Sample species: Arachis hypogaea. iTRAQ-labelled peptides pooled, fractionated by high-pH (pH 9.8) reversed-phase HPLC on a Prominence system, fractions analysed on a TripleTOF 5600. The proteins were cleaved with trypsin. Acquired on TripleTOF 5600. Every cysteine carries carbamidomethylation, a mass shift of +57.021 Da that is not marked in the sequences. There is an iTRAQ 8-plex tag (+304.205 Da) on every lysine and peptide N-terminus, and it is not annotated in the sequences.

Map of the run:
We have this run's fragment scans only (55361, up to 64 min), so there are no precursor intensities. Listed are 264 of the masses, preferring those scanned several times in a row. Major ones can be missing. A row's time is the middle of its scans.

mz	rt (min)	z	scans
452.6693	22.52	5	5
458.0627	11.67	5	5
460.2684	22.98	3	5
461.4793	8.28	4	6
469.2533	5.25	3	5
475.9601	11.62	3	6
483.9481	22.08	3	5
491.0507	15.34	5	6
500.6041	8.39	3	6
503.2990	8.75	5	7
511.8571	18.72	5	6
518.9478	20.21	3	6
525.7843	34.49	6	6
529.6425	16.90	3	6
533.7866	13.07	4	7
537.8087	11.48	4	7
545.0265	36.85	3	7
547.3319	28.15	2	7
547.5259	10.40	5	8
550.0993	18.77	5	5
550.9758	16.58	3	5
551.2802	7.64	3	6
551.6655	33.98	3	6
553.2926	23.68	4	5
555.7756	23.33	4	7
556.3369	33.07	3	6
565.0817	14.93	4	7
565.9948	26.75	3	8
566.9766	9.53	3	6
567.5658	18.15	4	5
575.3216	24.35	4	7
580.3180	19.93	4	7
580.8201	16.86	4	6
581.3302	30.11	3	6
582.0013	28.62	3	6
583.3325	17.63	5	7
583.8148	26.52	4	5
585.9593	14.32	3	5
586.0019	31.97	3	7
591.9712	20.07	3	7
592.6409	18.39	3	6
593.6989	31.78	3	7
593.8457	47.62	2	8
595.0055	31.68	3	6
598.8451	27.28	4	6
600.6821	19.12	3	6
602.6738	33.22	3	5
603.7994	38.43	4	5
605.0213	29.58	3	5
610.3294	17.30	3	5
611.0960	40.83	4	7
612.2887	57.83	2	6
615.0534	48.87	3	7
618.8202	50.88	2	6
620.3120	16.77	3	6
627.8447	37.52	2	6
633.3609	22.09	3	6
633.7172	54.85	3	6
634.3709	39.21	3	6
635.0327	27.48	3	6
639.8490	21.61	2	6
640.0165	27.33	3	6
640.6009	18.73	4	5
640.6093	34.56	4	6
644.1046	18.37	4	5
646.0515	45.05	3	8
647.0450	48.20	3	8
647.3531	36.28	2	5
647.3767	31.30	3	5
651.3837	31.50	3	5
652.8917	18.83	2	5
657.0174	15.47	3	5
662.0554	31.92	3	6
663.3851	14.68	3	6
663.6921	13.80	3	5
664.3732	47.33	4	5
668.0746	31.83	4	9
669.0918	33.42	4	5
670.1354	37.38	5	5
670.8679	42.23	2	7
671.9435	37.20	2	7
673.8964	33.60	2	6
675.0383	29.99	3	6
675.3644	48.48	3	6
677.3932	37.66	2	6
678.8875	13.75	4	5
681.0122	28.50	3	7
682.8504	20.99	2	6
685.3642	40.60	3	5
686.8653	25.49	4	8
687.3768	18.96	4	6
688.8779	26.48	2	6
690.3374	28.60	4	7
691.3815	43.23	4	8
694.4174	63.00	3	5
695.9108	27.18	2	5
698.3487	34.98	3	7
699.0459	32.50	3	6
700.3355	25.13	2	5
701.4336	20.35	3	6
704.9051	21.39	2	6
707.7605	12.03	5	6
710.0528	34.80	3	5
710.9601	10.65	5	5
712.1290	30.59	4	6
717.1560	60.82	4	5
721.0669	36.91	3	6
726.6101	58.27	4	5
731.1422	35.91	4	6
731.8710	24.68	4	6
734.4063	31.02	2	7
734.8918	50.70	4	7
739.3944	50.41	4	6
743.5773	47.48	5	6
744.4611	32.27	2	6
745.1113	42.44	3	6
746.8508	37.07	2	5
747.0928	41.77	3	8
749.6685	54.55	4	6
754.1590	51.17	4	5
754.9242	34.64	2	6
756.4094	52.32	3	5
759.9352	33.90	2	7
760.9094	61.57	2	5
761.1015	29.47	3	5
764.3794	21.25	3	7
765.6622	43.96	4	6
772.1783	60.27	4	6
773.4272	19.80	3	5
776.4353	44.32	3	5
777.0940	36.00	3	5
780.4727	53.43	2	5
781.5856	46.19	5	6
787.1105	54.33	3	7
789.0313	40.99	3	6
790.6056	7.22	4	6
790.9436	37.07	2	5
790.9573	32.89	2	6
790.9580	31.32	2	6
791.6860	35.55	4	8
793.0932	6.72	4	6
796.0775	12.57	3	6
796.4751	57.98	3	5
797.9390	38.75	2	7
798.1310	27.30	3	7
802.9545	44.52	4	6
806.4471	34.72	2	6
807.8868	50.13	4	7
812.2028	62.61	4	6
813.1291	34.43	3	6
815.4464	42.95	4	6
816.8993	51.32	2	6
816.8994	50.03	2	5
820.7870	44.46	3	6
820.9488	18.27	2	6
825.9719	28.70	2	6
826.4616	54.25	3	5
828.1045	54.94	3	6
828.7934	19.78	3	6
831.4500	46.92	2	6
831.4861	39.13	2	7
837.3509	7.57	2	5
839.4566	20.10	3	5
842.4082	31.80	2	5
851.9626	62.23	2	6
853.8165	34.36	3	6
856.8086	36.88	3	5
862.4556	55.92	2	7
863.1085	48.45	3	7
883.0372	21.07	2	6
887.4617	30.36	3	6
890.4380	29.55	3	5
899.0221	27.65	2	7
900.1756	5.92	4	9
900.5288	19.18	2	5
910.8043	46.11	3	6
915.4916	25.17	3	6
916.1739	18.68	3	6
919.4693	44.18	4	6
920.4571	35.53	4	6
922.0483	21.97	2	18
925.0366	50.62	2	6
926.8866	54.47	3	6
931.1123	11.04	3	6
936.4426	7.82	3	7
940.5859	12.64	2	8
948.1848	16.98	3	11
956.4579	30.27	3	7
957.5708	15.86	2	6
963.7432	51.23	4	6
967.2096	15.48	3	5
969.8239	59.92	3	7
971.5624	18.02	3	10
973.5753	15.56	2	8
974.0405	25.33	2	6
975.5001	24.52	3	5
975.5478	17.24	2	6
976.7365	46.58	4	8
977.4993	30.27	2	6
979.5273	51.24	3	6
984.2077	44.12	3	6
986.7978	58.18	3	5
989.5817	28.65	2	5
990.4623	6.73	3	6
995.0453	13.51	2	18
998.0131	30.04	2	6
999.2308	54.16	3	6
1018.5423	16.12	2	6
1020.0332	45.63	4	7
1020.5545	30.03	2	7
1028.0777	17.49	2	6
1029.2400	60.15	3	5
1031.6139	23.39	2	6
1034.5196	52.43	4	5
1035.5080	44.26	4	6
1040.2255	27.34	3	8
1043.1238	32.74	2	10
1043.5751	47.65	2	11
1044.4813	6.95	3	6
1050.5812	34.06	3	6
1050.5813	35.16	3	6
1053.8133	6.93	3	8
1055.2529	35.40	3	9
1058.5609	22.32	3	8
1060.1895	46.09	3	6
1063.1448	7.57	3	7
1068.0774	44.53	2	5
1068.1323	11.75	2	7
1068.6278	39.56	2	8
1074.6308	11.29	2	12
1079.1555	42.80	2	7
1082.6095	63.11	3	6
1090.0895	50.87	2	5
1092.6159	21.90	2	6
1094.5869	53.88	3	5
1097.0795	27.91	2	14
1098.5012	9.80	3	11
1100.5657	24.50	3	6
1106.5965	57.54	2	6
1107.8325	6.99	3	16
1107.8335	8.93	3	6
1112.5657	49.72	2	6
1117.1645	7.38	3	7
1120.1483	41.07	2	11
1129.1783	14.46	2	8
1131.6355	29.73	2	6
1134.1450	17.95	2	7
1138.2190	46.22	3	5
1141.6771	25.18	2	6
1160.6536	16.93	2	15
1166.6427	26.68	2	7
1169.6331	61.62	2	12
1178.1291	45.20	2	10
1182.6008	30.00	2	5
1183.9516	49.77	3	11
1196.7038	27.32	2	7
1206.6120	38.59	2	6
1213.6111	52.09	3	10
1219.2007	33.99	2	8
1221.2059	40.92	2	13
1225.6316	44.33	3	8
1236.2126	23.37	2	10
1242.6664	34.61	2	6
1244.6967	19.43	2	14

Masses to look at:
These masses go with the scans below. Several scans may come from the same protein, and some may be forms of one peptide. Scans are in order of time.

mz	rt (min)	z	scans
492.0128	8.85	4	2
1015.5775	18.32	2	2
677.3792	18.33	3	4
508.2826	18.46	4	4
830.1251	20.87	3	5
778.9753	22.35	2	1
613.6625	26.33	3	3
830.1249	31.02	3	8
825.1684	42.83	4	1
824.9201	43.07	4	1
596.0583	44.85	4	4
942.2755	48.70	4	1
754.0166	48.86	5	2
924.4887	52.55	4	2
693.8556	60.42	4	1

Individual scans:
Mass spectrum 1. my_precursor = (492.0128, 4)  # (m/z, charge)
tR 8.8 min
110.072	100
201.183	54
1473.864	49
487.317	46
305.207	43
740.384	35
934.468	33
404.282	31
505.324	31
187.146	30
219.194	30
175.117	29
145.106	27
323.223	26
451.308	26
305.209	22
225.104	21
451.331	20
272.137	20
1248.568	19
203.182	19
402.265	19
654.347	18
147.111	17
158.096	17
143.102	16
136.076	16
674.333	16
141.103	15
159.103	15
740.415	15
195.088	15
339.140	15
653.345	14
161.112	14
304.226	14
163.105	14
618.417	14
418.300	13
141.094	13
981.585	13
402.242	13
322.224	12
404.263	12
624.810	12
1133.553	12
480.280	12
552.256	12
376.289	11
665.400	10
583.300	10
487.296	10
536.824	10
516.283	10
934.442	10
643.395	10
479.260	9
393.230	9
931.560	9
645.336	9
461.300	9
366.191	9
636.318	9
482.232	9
Assignments: y1+ +R at 175.117, y3+ +LN at 402.242, y4+ +N at 516.283, y5+ +H at 653.345, y6+ +S at 740.384, y8+ +GH at 934.468, y10+ +AQ at 1133.553, y11+ +D at 1248.568, y12++ +V at 674.333, b1+ +V at 404.282, b2+ +T at 505.324, b3+ +I at 618.417, y2-NH3+ at 272.137, y5-NH3+ at 636.318, b2-H2O+ at 487.317, a1+ at 376.289, SHN internal at 339.140, imm. H at 110.072
Likeliest peptide: VTIVDAQGHSHNLNR (near certain, 99%)
From: Trehalase (Ahy_A04g017367, A0A445DAU2)

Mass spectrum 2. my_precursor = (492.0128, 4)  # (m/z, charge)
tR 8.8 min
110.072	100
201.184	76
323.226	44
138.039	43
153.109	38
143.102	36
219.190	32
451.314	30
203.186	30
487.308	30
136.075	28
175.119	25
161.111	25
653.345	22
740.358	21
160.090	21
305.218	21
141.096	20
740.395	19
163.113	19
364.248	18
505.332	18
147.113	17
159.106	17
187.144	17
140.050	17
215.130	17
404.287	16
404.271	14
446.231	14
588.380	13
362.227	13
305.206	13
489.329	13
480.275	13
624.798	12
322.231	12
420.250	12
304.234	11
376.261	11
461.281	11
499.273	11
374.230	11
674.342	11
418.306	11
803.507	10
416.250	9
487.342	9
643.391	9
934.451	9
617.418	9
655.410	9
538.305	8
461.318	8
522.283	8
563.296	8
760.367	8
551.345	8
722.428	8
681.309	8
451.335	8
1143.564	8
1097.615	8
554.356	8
Same precursor as scan 1 and at about the same time. Shared peaks include scan 1's b1+, b2+, y1+, y5+, y6+, y8+ and y12++.
Assignments: y1+ +R at 175.119, y5+ at 653.345, y6+ +S at 740.395, y8+ +GH at 934.451, y11++ +DAQ at 624.798, y12++ +V at 674.342, b1+ +V at 404.287, b2+ +T at 505.332, y4-NH3+ at 499.273, imm. H at 110.072
Likeliest peptide: VTIVDAQGHSHNLNR (near certain, 99%)
From: Trehalase (Ahy_A04g017367, A0A445DAU2)

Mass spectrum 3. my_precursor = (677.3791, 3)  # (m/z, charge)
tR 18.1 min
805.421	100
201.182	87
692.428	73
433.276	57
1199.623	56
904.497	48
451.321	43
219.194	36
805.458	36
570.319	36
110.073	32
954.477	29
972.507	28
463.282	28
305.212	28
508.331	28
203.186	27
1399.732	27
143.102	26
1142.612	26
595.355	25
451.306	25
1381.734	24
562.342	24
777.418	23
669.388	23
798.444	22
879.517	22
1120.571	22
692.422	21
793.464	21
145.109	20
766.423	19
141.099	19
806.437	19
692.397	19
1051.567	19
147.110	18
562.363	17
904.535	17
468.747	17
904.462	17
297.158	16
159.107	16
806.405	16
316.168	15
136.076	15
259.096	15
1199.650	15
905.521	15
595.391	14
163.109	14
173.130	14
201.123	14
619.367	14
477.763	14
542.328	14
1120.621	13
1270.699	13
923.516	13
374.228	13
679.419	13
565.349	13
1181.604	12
Assignments: y1+ +K at 451.321, y2+ +G at 508.331, y3+ +S at 595.355, y4+ +P at 692.422, y5+ +T at 793.464, b2+ +SA at 463.282, b3+ +V at 562.342, b4+ +G at 619.367, b6+ +GE at 805.421, b7+ +V at 904.497, b8+ +F at 1051.567, b9-H2O+ at 1120.571, intact tag at 305.212
Likeliest peptide: SAVGGEVFSVTPSGK (near certain, 99%)
From: 5'-nucleotidase domain-containing protein (Ahy_A01g000554, A0A445EKR7)

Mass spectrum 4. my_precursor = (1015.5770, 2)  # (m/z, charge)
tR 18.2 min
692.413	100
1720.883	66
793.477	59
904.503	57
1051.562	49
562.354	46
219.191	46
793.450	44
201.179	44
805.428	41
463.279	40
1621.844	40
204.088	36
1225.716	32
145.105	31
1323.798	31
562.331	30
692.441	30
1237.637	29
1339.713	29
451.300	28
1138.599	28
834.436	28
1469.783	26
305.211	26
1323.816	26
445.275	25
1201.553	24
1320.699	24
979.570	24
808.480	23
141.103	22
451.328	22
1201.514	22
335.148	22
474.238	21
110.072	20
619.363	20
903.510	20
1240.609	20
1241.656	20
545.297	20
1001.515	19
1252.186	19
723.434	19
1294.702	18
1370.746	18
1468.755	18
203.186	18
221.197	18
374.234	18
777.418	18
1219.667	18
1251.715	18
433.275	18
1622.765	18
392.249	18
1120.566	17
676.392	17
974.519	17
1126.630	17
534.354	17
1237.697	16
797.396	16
The same neutral mass as scan 3, at another charge and at about the same time. Shared peaks include scan 3's b2+, b3+, b4+, b6+, b7+, b8+, y4+ and y5+.
Assignments: y4+ at 692.413, y5+ +T at 793.477, y7+ +SV at 979.570, y8+ +F at 1126.630, y9+ +V at 1225.716, b1+ +S at 392.249, b2+ +A at 463.279, b3+ +V at 562.354, b4+ +G at 619.363, b5+ +G at 676.392, b6+ +E at 805.428, b7+ +V at 904.503, b8+ +F at 1051.562, b9+ +S at 1138.599, b10+ +V at 1237.697, y14-NH3+ at 1621.844, b2-H2O+ at 445.275, b10-H2O+ at 1219.667, b11-H2O+ at 1320.699, a3+ at 534.354, intact tag at 305.211
Likeliest peptide: SAVGGEVFSVTPSGK (near certain, 99%)
From: 5'-nucleotidase domain-containing protein (Ahy_A01g000554, A0A445EKR7)

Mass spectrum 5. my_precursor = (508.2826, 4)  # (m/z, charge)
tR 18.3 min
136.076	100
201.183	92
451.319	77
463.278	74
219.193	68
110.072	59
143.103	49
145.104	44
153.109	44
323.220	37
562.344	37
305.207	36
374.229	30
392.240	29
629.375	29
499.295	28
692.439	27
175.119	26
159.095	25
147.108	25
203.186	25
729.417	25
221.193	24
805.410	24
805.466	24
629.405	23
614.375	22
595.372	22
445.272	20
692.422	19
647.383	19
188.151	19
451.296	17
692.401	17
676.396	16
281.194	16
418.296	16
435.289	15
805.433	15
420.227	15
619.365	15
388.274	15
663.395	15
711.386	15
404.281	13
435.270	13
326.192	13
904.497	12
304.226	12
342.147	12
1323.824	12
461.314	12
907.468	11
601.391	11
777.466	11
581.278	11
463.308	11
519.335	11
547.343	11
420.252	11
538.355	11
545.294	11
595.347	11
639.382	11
The same neutral mass as scan 3, in a different charge state and at about the same time. Shared peaks include scan 3's b2+, b3+, b4+, b6+, b7+, y1+ and y4+.
Assignments: y1+ +K at 451.319, y3+ +SG at 595.372, y4+ +P at 692.422, b1+ +S at 392.240, b2+ +A at 463.278, b3+ +V at 562.344, b4+ +G at 619.365, b5+ +G at 676.396, b6+ +E at 805.433, b7+ +V at 904.497, b2-H2O+ at 445.272, a2+ at 435.289
Likeliest peptide: SAVGGEVFSVTPSGK (near certain, 99%)
From: 5'-nucleotidase domain-containing protein (Ahy_A01g000554, A0A445EKR7)

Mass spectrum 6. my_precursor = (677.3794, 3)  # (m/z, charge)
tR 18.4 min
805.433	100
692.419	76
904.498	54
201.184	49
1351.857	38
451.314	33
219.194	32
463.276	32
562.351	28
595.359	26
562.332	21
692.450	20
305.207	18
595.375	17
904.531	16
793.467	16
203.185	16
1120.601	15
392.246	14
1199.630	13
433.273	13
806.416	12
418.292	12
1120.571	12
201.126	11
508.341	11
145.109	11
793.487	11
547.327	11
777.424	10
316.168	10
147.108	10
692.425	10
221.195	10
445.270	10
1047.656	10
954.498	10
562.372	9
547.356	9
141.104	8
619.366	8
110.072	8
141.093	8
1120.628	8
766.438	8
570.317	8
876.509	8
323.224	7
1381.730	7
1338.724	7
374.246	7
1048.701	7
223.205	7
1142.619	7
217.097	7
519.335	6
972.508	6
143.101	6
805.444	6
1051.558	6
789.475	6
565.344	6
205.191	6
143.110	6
Same precursor as scan 3 and at about the same time. Recurring here: scan 3's b4+, b6+, b7+, b8+, y1+, y2+, y4+ and y5+.
Assignments: y1+ +K at 451.314, y2+ +G at 508.341, y3+ +S at 595.375, y4+ +P at 692.425, y5+ +T at 793.467, b1+ +S at 392.246, b2+ +A at 463.276, b3+ +V at 562.351, b4+ +G at 619.366, b6+ +GE at 805.433, b7+ +V at 904.498, b8+ +F at 1051.558, b11+ +SVT at 1338.724, b2-H2O+ at 445.270, b9-H2O+ at 1120.601, a7+ at 876.509
Likeliest peptide: SAVGGEVFSVTPSGK (near certain, 99%)
From: 5'-nucleotidase domain-containing protein (Ahy_A01g000554, A0A445EKR7)

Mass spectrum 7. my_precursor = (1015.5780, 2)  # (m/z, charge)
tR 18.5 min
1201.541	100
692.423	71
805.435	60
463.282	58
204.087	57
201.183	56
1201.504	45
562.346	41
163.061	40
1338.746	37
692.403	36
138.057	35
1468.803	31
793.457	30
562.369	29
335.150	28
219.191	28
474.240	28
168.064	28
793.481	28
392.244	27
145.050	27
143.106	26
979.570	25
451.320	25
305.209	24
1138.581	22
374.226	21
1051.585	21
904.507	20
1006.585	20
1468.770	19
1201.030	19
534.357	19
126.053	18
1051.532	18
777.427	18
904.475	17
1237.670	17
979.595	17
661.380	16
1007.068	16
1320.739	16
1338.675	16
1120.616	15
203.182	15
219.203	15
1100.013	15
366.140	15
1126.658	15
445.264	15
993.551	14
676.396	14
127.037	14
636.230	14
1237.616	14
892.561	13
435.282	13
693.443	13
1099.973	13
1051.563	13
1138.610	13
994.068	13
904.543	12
The same precursor as scan 4 and at about the same time. The peaks in common include that scan's b6+, b7+, b8+, b9+, b10+, y4+, y5+ and y7+.
Assignments: y1+ +K at 451.320, y4+ +PSG at 692.423, y5+ +T at 793.481, y7+ +SV at 979.570, y8+ +F at 1126.658, y12+ at 1468.803, b1+ +S at 392.244, b2+ +A at 463.282, b3+ +V at 562.346, b5+ +GG at 676.396, b6+ +E at 805.435, b7+ +V at 904.507, b8+ +F at 1051.563, b9+ +S at 1138.610, b10+ +V at 1237.670, b11+ +T at 1338.746, b2-H2O+ at 445.264, a2+ at 435.282, a3+ at 534.357, precursor-H2O++ at 1006.585, precursor-NH3++ at 1007.068
Likeliest peptide: SAVGGEVFSVTPSGK (near certain, 99%)
From: 5'-nucleotidase domain-containing protein (Ahy_A01g000554, A0A445EKR7)

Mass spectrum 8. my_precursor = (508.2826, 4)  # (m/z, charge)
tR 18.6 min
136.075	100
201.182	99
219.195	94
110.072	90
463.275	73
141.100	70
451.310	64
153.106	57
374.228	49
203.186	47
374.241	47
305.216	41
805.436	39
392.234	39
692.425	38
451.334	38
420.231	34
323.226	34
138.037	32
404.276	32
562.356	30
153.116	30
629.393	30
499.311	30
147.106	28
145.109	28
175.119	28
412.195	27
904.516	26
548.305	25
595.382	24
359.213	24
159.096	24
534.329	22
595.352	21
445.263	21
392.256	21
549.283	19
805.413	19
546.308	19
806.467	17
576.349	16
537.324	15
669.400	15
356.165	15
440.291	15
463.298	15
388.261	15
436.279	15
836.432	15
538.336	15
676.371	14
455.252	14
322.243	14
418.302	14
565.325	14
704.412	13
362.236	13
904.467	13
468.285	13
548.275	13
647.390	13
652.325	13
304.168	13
The same precursor as scan 5 and at about the same time. The peaks in common include scan 5's b2+, b3+, b6+, b7+, y1+, y3+ and y4+.
Assignments: y1+ +K at 451.310, y3+ +SG at 595.382, y4+ +P at 692.425, b2+ +SA at 463.275, b3+ +V at 562.356, b6+ +GGE at 805.436, b7+ +V at 904.516, b2-H2O+ at 445.263
Likeliest peptide: SAVGGEVFSVTPSGK (near certain, 99%)
From: 5'-nucleotidase domain-containing protein (Ahy_A01g000554, A0A445EKR7)

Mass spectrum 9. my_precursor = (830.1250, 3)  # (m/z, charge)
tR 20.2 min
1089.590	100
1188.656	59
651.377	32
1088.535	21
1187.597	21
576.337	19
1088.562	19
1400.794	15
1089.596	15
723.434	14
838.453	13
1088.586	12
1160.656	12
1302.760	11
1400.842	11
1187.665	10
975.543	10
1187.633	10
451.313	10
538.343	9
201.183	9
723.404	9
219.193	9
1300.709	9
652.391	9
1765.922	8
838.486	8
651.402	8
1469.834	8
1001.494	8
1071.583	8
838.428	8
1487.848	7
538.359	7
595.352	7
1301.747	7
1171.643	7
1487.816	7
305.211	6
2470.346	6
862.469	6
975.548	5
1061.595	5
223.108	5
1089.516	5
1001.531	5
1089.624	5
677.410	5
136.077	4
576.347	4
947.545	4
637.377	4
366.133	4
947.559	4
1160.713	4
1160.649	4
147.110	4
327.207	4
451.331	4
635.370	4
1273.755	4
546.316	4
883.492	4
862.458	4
Assignments: y1+ +K at 451.313, y2+ +S at 538.343, y3+ +N at 652.391, y4+ +A at 723.434, y5+ +D at 838.453, y6+ +Y at 1001.531, y7+ +S at 1088.562, y8+ +V at 1187.633, y9+ +L at 1300.709, b2+ +RD at 576.337, b5+ +GQT at 862.469, b6+ +L at 975.548, b7+ +N at 1089.596, b8+ +V at 1188.656, b9+ +L at 1301.747, b9++ at 651.377, b10+ +V at 1400.794, b11+ +S at 1487.848, b13+ +YD at 1765.922, y3-NH3+ at 635.370, b7-H2O+ at 1071.583, b8-NH3+ at 1171.643, b11-H2O+ at 1469.834, a6+ at 947.559, a7+ at 1061.595, a9+ at 1273.755, imm. Y at 136.077, intact tag at 305.211
Likeliest peptide: RDGQTLNVLVSYDANSK (likely, 75%)

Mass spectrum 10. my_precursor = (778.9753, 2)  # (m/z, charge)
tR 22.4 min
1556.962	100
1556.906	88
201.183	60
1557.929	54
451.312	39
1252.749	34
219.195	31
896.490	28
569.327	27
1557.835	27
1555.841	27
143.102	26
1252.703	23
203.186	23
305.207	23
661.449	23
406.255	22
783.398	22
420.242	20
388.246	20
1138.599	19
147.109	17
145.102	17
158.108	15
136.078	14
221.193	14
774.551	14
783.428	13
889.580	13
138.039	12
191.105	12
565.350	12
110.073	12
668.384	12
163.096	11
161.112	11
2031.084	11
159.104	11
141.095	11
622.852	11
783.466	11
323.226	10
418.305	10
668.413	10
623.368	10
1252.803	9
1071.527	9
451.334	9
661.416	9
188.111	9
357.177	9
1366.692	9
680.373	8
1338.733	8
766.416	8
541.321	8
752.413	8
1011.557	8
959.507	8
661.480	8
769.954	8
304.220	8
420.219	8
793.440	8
Assignments: y1+ +K at 451.312, y3+ +PL at 661.449, y4+ +L at 774.551, y5+ +D at 889.580, b1+ +T at 406.255, b2+ +Y at 569.327, b3+ +V at 668.384, b4+ +D at 783.428, b5+ +L at 896.490, a2+ at 541.321, precursor-H2O++ at 769.954, imm. Y at 136.078
Likeliest peptide: TYVDLPLK (likely, 75%)
From: Trehalase (Ahy_A04g017367, A0A445DAU2), if the peptide is right

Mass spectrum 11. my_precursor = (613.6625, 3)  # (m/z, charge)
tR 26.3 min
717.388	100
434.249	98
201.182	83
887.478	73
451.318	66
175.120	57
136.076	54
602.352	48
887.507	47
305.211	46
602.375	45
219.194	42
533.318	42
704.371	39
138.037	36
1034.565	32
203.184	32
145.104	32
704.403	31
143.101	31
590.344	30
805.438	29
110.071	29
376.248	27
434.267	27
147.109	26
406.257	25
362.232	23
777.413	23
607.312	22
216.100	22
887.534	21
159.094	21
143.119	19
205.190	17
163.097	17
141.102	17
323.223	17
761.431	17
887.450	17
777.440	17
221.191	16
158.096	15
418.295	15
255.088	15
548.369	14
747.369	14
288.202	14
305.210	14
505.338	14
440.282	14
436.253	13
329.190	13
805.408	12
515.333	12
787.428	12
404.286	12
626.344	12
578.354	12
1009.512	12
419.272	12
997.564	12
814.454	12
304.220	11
Assignments: y1+ +R at 175.120, y2+ +L at 288.202, y4+ +QV at 515.333, y5+ +S at 602.352, y6+ +D at 717.388, y8+ +GI at 887.507, y9+ +F at 1034.565, b1+ +E at 434.249, b2+ +V at 533.318, b3+ +G at 590.344, b5+ +NT at 805.438, b7+ +FG at 1009.512, b5-H2O+ at 787.428, a1+ at 406.257, a2+ at 505.338, a5+ at 777.440, intact tag at 305.211
Likeliest peptide: EVGNTFGIDSQVLR (near certain, 99%)
From: Uncharacterized protein (Ahy_B01g051425, A0A445ALZ0)

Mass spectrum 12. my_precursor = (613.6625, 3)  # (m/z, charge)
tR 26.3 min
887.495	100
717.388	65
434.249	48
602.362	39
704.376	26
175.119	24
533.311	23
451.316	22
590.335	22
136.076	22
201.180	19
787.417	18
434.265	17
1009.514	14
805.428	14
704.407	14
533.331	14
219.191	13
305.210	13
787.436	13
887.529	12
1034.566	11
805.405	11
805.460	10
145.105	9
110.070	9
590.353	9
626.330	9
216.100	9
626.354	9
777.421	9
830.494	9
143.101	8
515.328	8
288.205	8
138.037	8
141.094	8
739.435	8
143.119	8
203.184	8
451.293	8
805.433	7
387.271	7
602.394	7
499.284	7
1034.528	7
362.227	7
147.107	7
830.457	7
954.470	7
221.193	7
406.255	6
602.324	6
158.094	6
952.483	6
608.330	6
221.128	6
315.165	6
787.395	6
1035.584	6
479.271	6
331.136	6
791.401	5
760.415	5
The same precursor as scan 11 and at about the same time. Recurring here: that scan's b7+, y1+, y2+, y4+, y5+, y6+, y8+ and y9+.
Assignments: y1+ +R at 175.119, y2+ +L at 288.205, y3+ +V at 387.271, y4+ +Q at 515.328, y5+ +S at 602.362, y6+ +D at 717.388, y7+ +I at 830.457, y8+ +G at 887.495, y9+ +F at 1034.566, b1+ +E at 434.249, b2+ +V at 533.331, b3+ +G at 590.353, b4+ +N at 704.376, b5+ +T at 805.433, b7+ +FG at 1009.514, y1-NH3+ at 158.094, b5-H2O+ at 787.417, a1+ at 406.255, SQV internal at 315.165, intact tag at 305.210
Likeliest peptide: EVGNTFGIDSQVLR (near certain, 99%)
From: Uncharacterized protein (Ahy_B01g051425, A0A445ALZ0)

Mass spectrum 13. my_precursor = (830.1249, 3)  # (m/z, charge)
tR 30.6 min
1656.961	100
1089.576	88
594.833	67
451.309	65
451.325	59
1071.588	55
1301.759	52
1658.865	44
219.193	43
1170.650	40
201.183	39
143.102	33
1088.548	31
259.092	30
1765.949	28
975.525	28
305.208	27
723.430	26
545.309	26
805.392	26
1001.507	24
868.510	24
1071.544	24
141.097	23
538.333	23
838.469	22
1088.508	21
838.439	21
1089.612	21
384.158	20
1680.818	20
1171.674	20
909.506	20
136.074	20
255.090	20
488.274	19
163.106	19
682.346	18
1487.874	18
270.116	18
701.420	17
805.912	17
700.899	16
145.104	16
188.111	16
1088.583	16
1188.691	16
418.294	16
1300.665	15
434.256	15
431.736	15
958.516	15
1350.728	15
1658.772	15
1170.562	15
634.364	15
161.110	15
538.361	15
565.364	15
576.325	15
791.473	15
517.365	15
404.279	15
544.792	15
Assignments: y1+ +K at 451.325, y2+ +S at 538.361, y4+ +AN at 723.430, y5+ +D at 838.469, y6+ +Y at 1001.507, y7+ +S at 1088.548, y7++ at 544.792, b5++ at 431.736, b6++ +L at 488.274, b7+ +N at 1089.612, b7++ at 545.309, b8+ +V at 1188.691, b8++ at 594.833, b9+ +L at 1301.759, b10++ +V at 700.899, b11+ +S at 1487.874, b13+ +YD at 1765.949, y7-NH3+ at 1071.544, b6-NH3+ at 958.516, b7-H2O+ at 1071.588, b8-H2O+ at 1170.650, imm. Y at 136.074
Likeliest peptide: RDGQTLNVLVSYDANSK (likely, 75%)

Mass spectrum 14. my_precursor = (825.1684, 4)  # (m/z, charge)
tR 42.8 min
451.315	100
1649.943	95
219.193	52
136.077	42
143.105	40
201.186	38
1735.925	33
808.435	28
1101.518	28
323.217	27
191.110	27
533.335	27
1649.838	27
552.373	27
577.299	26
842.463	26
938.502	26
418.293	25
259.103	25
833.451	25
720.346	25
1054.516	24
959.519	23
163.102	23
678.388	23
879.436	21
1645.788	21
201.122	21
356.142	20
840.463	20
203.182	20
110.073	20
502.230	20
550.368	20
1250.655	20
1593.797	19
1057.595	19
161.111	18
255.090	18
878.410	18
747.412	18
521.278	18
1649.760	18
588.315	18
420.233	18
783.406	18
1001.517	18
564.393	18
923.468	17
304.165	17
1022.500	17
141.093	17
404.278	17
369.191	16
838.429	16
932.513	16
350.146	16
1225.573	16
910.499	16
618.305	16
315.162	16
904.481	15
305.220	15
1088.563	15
Assignments: y1+ +K at 451.315, y2+ +T at 552.373, b5+ at 720.346, b7+ +LV at 932.513, b13++ at 878.410, b17++ at 1101.518, y15-NH3++ at 1001.517, imm. H at 110.073
Likeliest peptide: GAGDDLVCWQPHDFVAEPEGFLTK with an M+1 precursor (likely, 70%)
From: Trehalase (Ahy_A04g017367, A0A445DAU2), if the peptide is right

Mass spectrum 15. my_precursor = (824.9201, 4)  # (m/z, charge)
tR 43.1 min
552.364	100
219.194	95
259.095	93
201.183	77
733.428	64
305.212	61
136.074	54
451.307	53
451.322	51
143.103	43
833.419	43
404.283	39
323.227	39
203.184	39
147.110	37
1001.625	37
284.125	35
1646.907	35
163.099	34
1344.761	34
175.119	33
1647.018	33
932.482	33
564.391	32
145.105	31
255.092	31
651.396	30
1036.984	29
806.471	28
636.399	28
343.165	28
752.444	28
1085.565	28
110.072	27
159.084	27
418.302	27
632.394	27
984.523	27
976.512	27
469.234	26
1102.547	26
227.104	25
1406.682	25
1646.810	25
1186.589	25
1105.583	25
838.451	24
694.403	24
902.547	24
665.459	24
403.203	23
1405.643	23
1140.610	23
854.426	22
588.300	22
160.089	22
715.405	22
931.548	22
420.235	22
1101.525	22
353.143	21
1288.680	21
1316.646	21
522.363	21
Assignments: y1+ +K at 451.322, y2+ +T at 552.364, y3+ +L at 665.459, b6+ at 833.419, b7+ +V at 932.482, b10+ +CWQ at 1406.682, b16++ at 1036.984, b17++ +E at 1101.525, imm. H at 110.072, intact tag at 305.212
Likeliest peptide: GAGDDLVCWQPHDFVAEPEGFLTK (very likely, 90%)
From: Trehalase (Ahy_A04g017367, A0A445DAU2)

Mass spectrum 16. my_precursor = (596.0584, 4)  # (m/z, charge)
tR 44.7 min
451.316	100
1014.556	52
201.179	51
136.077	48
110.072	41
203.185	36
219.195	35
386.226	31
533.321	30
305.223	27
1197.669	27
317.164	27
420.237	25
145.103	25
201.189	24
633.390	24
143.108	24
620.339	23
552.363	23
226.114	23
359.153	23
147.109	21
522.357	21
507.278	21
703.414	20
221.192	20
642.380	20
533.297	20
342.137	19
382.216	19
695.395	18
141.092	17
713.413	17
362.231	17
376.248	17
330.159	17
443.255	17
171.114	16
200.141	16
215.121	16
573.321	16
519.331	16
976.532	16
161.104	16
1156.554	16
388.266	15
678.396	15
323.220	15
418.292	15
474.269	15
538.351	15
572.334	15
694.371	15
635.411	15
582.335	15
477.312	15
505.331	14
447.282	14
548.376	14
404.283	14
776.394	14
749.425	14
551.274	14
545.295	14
Assignments: none made
Likeliest peptide: unassigned

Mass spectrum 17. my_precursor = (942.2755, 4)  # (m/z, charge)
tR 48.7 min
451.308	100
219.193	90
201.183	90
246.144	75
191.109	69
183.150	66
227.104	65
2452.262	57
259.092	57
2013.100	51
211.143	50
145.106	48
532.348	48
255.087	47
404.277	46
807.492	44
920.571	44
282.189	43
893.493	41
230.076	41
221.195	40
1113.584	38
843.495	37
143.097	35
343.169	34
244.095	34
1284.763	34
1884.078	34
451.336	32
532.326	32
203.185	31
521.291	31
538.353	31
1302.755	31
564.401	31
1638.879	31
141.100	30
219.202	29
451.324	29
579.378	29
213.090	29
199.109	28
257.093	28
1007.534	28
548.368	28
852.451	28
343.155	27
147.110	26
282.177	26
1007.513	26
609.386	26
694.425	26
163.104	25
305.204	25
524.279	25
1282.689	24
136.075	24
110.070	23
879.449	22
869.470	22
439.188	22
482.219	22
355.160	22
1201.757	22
Assignments: y1+ +K at 451.324, y2+ +Q at 579.378, y4+ +LD at 807.492, y5+ +L at 920.571, y8+ +PLA at 1201.757, b2+ +SE at 521.291, b5+ +IMS at 852.451, b6+ +K at 1284.763, b9+ +PEQ at 1638.879, b10++ +F at 893.493, b12++ +VE at 1007.534, b14++ +PD at 1113.584, b16+ +PE at 2452.262
Likeliest peptide: SEIMSKPEQFVEPDPELPLALLDQK (near certain, 99%)
From: 5'-nucleotidase domain-containing protein (Ahy_A01g000554, A0A445EKR7)

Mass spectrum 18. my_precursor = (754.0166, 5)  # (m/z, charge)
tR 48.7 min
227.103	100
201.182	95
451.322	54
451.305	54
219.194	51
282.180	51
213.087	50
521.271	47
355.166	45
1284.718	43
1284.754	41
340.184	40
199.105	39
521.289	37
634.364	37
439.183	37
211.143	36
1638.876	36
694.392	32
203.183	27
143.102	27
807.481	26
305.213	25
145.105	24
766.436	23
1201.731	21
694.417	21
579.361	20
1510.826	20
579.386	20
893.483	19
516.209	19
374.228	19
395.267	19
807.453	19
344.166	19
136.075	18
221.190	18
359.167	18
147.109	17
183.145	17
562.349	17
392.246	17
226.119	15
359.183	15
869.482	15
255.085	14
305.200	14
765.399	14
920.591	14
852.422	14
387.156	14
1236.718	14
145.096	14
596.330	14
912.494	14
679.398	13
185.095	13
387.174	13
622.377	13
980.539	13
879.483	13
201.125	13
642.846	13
The same neutral mass as scan 17, at another charge and at about the same time. Shared peaks include scan 17's b2+, b6+, b9+, b10++, y1+, y2+, y4+ and y8+.
Assignments: y1+ +K at 451.322, y2+ +Q at 579.386, y3+ +D at 694.392, y4+ +L at 807.481, y8+ at 1201.731, b1+ +S at 392.246, b2+ +E at 521.289, b3+ +I at 634.364, b4+ +M at 765.399, b5+ +S at 852.422, b6+ +K at 1284.754, b8+ +PE at 1510.826, b9+ +Q at 1638.876, b10++ +F at 893.483, y2-NH3+ at 562.349, PLA internal at 282.180, PEL internal at 340.184, intact tag at 305.213
Likeliest peptide: SEIMSKPEQFVEPDPELPLALLDQK (near certain, 99%)
From: 5'-nucleotidase domain-containing protein (Ahy_A01g000554, A0A445EKR7)

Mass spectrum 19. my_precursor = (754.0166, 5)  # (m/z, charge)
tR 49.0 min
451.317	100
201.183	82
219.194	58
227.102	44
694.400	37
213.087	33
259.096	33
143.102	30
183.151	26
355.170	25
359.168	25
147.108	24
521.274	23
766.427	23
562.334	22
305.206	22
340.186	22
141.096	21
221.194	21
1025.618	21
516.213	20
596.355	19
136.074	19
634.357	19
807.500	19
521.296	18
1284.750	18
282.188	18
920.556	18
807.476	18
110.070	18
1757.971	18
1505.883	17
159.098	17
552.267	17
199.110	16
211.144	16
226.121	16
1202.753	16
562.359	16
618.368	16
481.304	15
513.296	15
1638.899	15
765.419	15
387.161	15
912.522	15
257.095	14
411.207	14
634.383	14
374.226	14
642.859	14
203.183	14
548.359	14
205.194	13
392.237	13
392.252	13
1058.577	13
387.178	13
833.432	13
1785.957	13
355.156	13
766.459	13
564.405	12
The same precursor as scan 18 and at about the same time. Shared peaks include that scan's b1+, b2+, b6+, b9+, y1+, y3+ and y4+.
Assignments: y1+ +K at 451.317, y3+ +DQ at 694.400, y4+ +L at 807.476, y5+ +L at 920.556, b1+ +S at 392.237, b2+ +E at 521.296, b3+ +I at 634.383, b4+ +M at 765.419, b6+ +SK at 1284.750, b9+ +PEQ at 1638.899, b10+ +F at 1785.957, y2-NH3+ at 562.359, b6-NH3++ at 634.357, a10+ at 1757.971, PEL internal at 340.186, PDPEL internal at 552.267
Likeliest peptide: SEIMSKPEQFVEPDPELPLALLDQK (very likely, 90%)
From: 5'-nucleotidase domain-containing protein (Ahy_A01g000554, A0A445EKR7)

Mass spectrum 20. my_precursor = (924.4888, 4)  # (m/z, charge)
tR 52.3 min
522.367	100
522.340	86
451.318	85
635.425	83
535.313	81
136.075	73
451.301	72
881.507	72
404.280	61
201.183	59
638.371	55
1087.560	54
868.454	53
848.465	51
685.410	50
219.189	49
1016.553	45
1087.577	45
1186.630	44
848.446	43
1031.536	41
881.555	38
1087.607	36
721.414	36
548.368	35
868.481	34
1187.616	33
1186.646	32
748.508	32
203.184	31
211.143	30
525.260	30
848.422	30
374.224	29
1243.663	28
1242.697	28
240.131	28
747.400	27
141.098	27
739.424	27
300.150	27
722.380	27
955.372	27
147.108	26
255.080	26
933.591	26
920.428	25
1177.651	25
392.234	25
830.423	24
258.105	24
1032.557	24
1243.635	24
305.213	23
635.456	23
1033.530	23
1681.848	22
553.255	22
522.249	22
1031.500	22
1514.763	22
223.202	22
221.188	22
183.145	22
Assignments: y1+ +K at 451.318, y6+ at 933.591, y8+ +ED at 1177.651, b1+ +V at 404.280, b2+ +M at 535.313, b4+ +PN(+0.98) at 747.400, b5+ +T at 848.446, b7+ +PA at 1016.553, b8+ +A at 1087.577, b9+ +V at 1186.646, b10+ +G at 1243.663, b13+ +EAA at 1514.763, b5-H2O+ at 830.423, intact tag at 305.213
Likeliest peptide: VMPN(+0.98)TPAAVGEAASVMSLGGAATEEDANLIAK (very likely, 90%)
From: Pyrroline-5-carboxylate reductase (Ahy_A06g026881, A0A445CM34)

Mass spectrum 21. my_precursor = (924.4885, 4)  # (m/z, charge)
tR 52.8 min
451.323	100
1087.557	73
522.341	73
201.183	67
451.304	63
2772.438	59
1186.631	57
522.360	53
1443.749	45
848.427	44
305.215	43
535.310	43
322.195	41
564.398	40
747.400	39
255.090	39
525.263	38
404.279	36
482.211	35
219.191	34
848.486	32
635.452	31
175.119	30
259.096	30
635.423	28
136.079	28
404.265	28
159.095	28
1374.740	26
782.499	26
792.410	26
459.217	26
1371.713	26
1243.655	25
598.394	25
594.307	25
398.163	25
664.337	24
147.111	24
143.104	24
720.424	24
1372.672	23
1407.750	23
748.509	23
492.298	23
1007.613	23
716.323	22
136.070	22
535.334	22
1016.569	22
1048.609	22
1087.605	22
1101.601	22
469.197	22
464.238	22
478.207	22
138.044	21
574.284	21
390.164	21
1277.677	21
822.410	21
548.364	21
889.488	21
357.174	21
Same precursor as scan 20. The peaks in common include scan 20's b1+, b4+, b8+, b9+, b10+ and y1+.
Assignments: y1+ +K at 451.323, y2+ +A at 522.360, y3+ +I at 635.452, y4+ +L at 748.509, y10+ at 1407.750, b1+ +V at 404.279, b4+ +MPN(+0.98) at 747.400, b8+ at 1087.557, b9+ +V at 1186.631, b10+ +G at 1243.655, b12+ +EA at 1443.749, AVGE internal at 357.174, PAAVGE internal at 525.263
Likeliest peptide: VMPN(+0.98)TPAAVGEAASVMSLGGAATEEDANLIAK (very likely, 85%)
From: Pyrroline-5-carboxylate reductase (Ahy_A06g026881, A0A445CM34)

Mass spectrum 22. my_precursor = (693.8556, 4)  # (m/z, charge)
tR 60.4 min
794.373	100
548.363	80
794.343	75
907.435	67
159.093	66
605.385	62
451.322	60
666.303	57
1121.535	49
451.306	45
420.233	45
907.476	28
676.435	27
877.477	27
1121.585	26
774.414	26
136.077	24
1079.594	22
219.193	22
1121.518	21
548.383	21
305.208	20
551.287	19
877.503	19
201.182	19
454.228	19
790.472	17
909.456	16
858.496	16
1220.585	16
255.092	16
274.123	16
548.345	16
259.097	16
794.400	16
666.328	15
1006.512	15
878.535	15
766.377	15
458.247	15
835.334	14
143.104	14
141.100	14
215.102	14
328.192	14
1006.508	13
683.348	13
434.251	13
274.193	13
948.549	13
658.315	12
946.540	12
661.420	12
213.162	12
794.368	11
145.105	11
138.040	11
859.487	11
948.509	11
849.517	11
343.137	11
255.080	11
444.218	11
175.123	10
Assignments: y1+ +K at 451.322, y2+ +P at 548.363, y3+ +G at 605.385, y4+ +A at 676.435, y5+ +N at 790.472, y6+ +S at 877.503, y7+ +A at 948.549, y8+ +M at 1079.594, b1+ +D at 420.233, b2+ +M at 551.287, b3+ +D at 666.303, b4+ +Q at 794.368, b5+ +L at 907.435, b6+ +V at 1006.512, b7+ +D at 1121.535, y6-H2O+ at 859.487, LV internal at 213.162, VD internal at 215.102, imm. W at 159.093
Likeliest peptide: DMDQLVDVISSWMASNAGPK (near certain, 99%)
From: Uncharacterized protein (Ahy_B01g051425, A0A445ALZ0)

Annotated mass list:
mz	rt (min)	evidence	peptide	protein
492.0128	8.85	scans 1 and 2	VTIVDAQGHSHNLNR	Trehalase (A0A445DAU2)
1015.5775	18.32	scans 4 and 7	SAVGGEVFSVTPSGK	5'-nucleotidase domain-containing protein (A0A445EKR7)
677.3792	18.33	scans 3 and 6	SAVGGEVFSVTPSGK	5'-nucleotidase domain-containing protein (A0A445EKR7)
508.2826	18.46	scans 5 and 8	SAVGGEVFSVTPSGK	5'-nucleotidase domain-containing protein (A0A445EKR7)
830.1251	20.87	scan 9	RDGQTLNVLVSYDANSK (uncertain)	-
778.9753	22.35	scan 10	TYVDLPLK (uncertain)	Trehalase (A0A445DAU2), if the peptide is right
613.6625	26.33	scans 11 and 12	EVGNTFGIDSQVLR	Uncharacterized protein (A0A445ALZ0)
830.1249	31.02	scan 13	RDGQTLNVLVSYDANSK (uncertain)	-
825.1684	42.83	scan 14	GAGDDLVCWQPHDFVAEPEGFLTK with an M+1 precursor (uncertain)	Trehalase (A0A445DAU2), if the peptide is right
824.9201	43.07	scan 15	GAGDDLVCWQPHDFVAEPEGFLTK	Trehalase (A0A445DAU2)
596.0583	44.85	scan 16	unlabelled	-
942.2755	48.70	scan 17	SEIMSKPEQFVEPDPELPLALLDQK	5'-nucleotidase domain-containing protein (A0A445EKR7)
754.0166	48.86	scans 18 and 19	SEIMSKPEQFVEPDPELPLALLDQK	5'-nucleotidase domain-containing protein (A0A445EKR7)
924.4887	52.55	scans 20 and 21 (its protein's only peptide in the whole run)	VMPN(+0.98)TPAAVGEAASVMSLGGAATEEDANLIAK	Pyrroline-5-carboxylate reductase (A0A445CM34) (rests on one peptide)
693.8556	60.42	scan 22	DMDQLVDVISSWMASNAGPK	Uncharacterized protein (A0A445ALZ0)

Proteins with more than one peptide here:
- Scans 1, 2 and 15: 2 peptides of Trehalase (Ahy_A04g017367, A0A445DAU2). These scans cover residues 111-134 and 281-295 of its 587 residues. Scans 10 and 14 may belong here too.
- Scans 3, 4, 5, 6, 7, 8, 17, 18 and 19: 2 peptides of 5'-nucleotidase domain-containing protein (Ahy_A01g000554, A0A445EKR7). These scans cover residues 66-80 and 320-344 of its 627 residues.
- Scans 11, 12 and 22: 2 peptides of Uncharacterized protein (Ahy_B01g051425, A0A445ALZ0). These scans cover residues 402-415 and 421-440 of its 446 residues.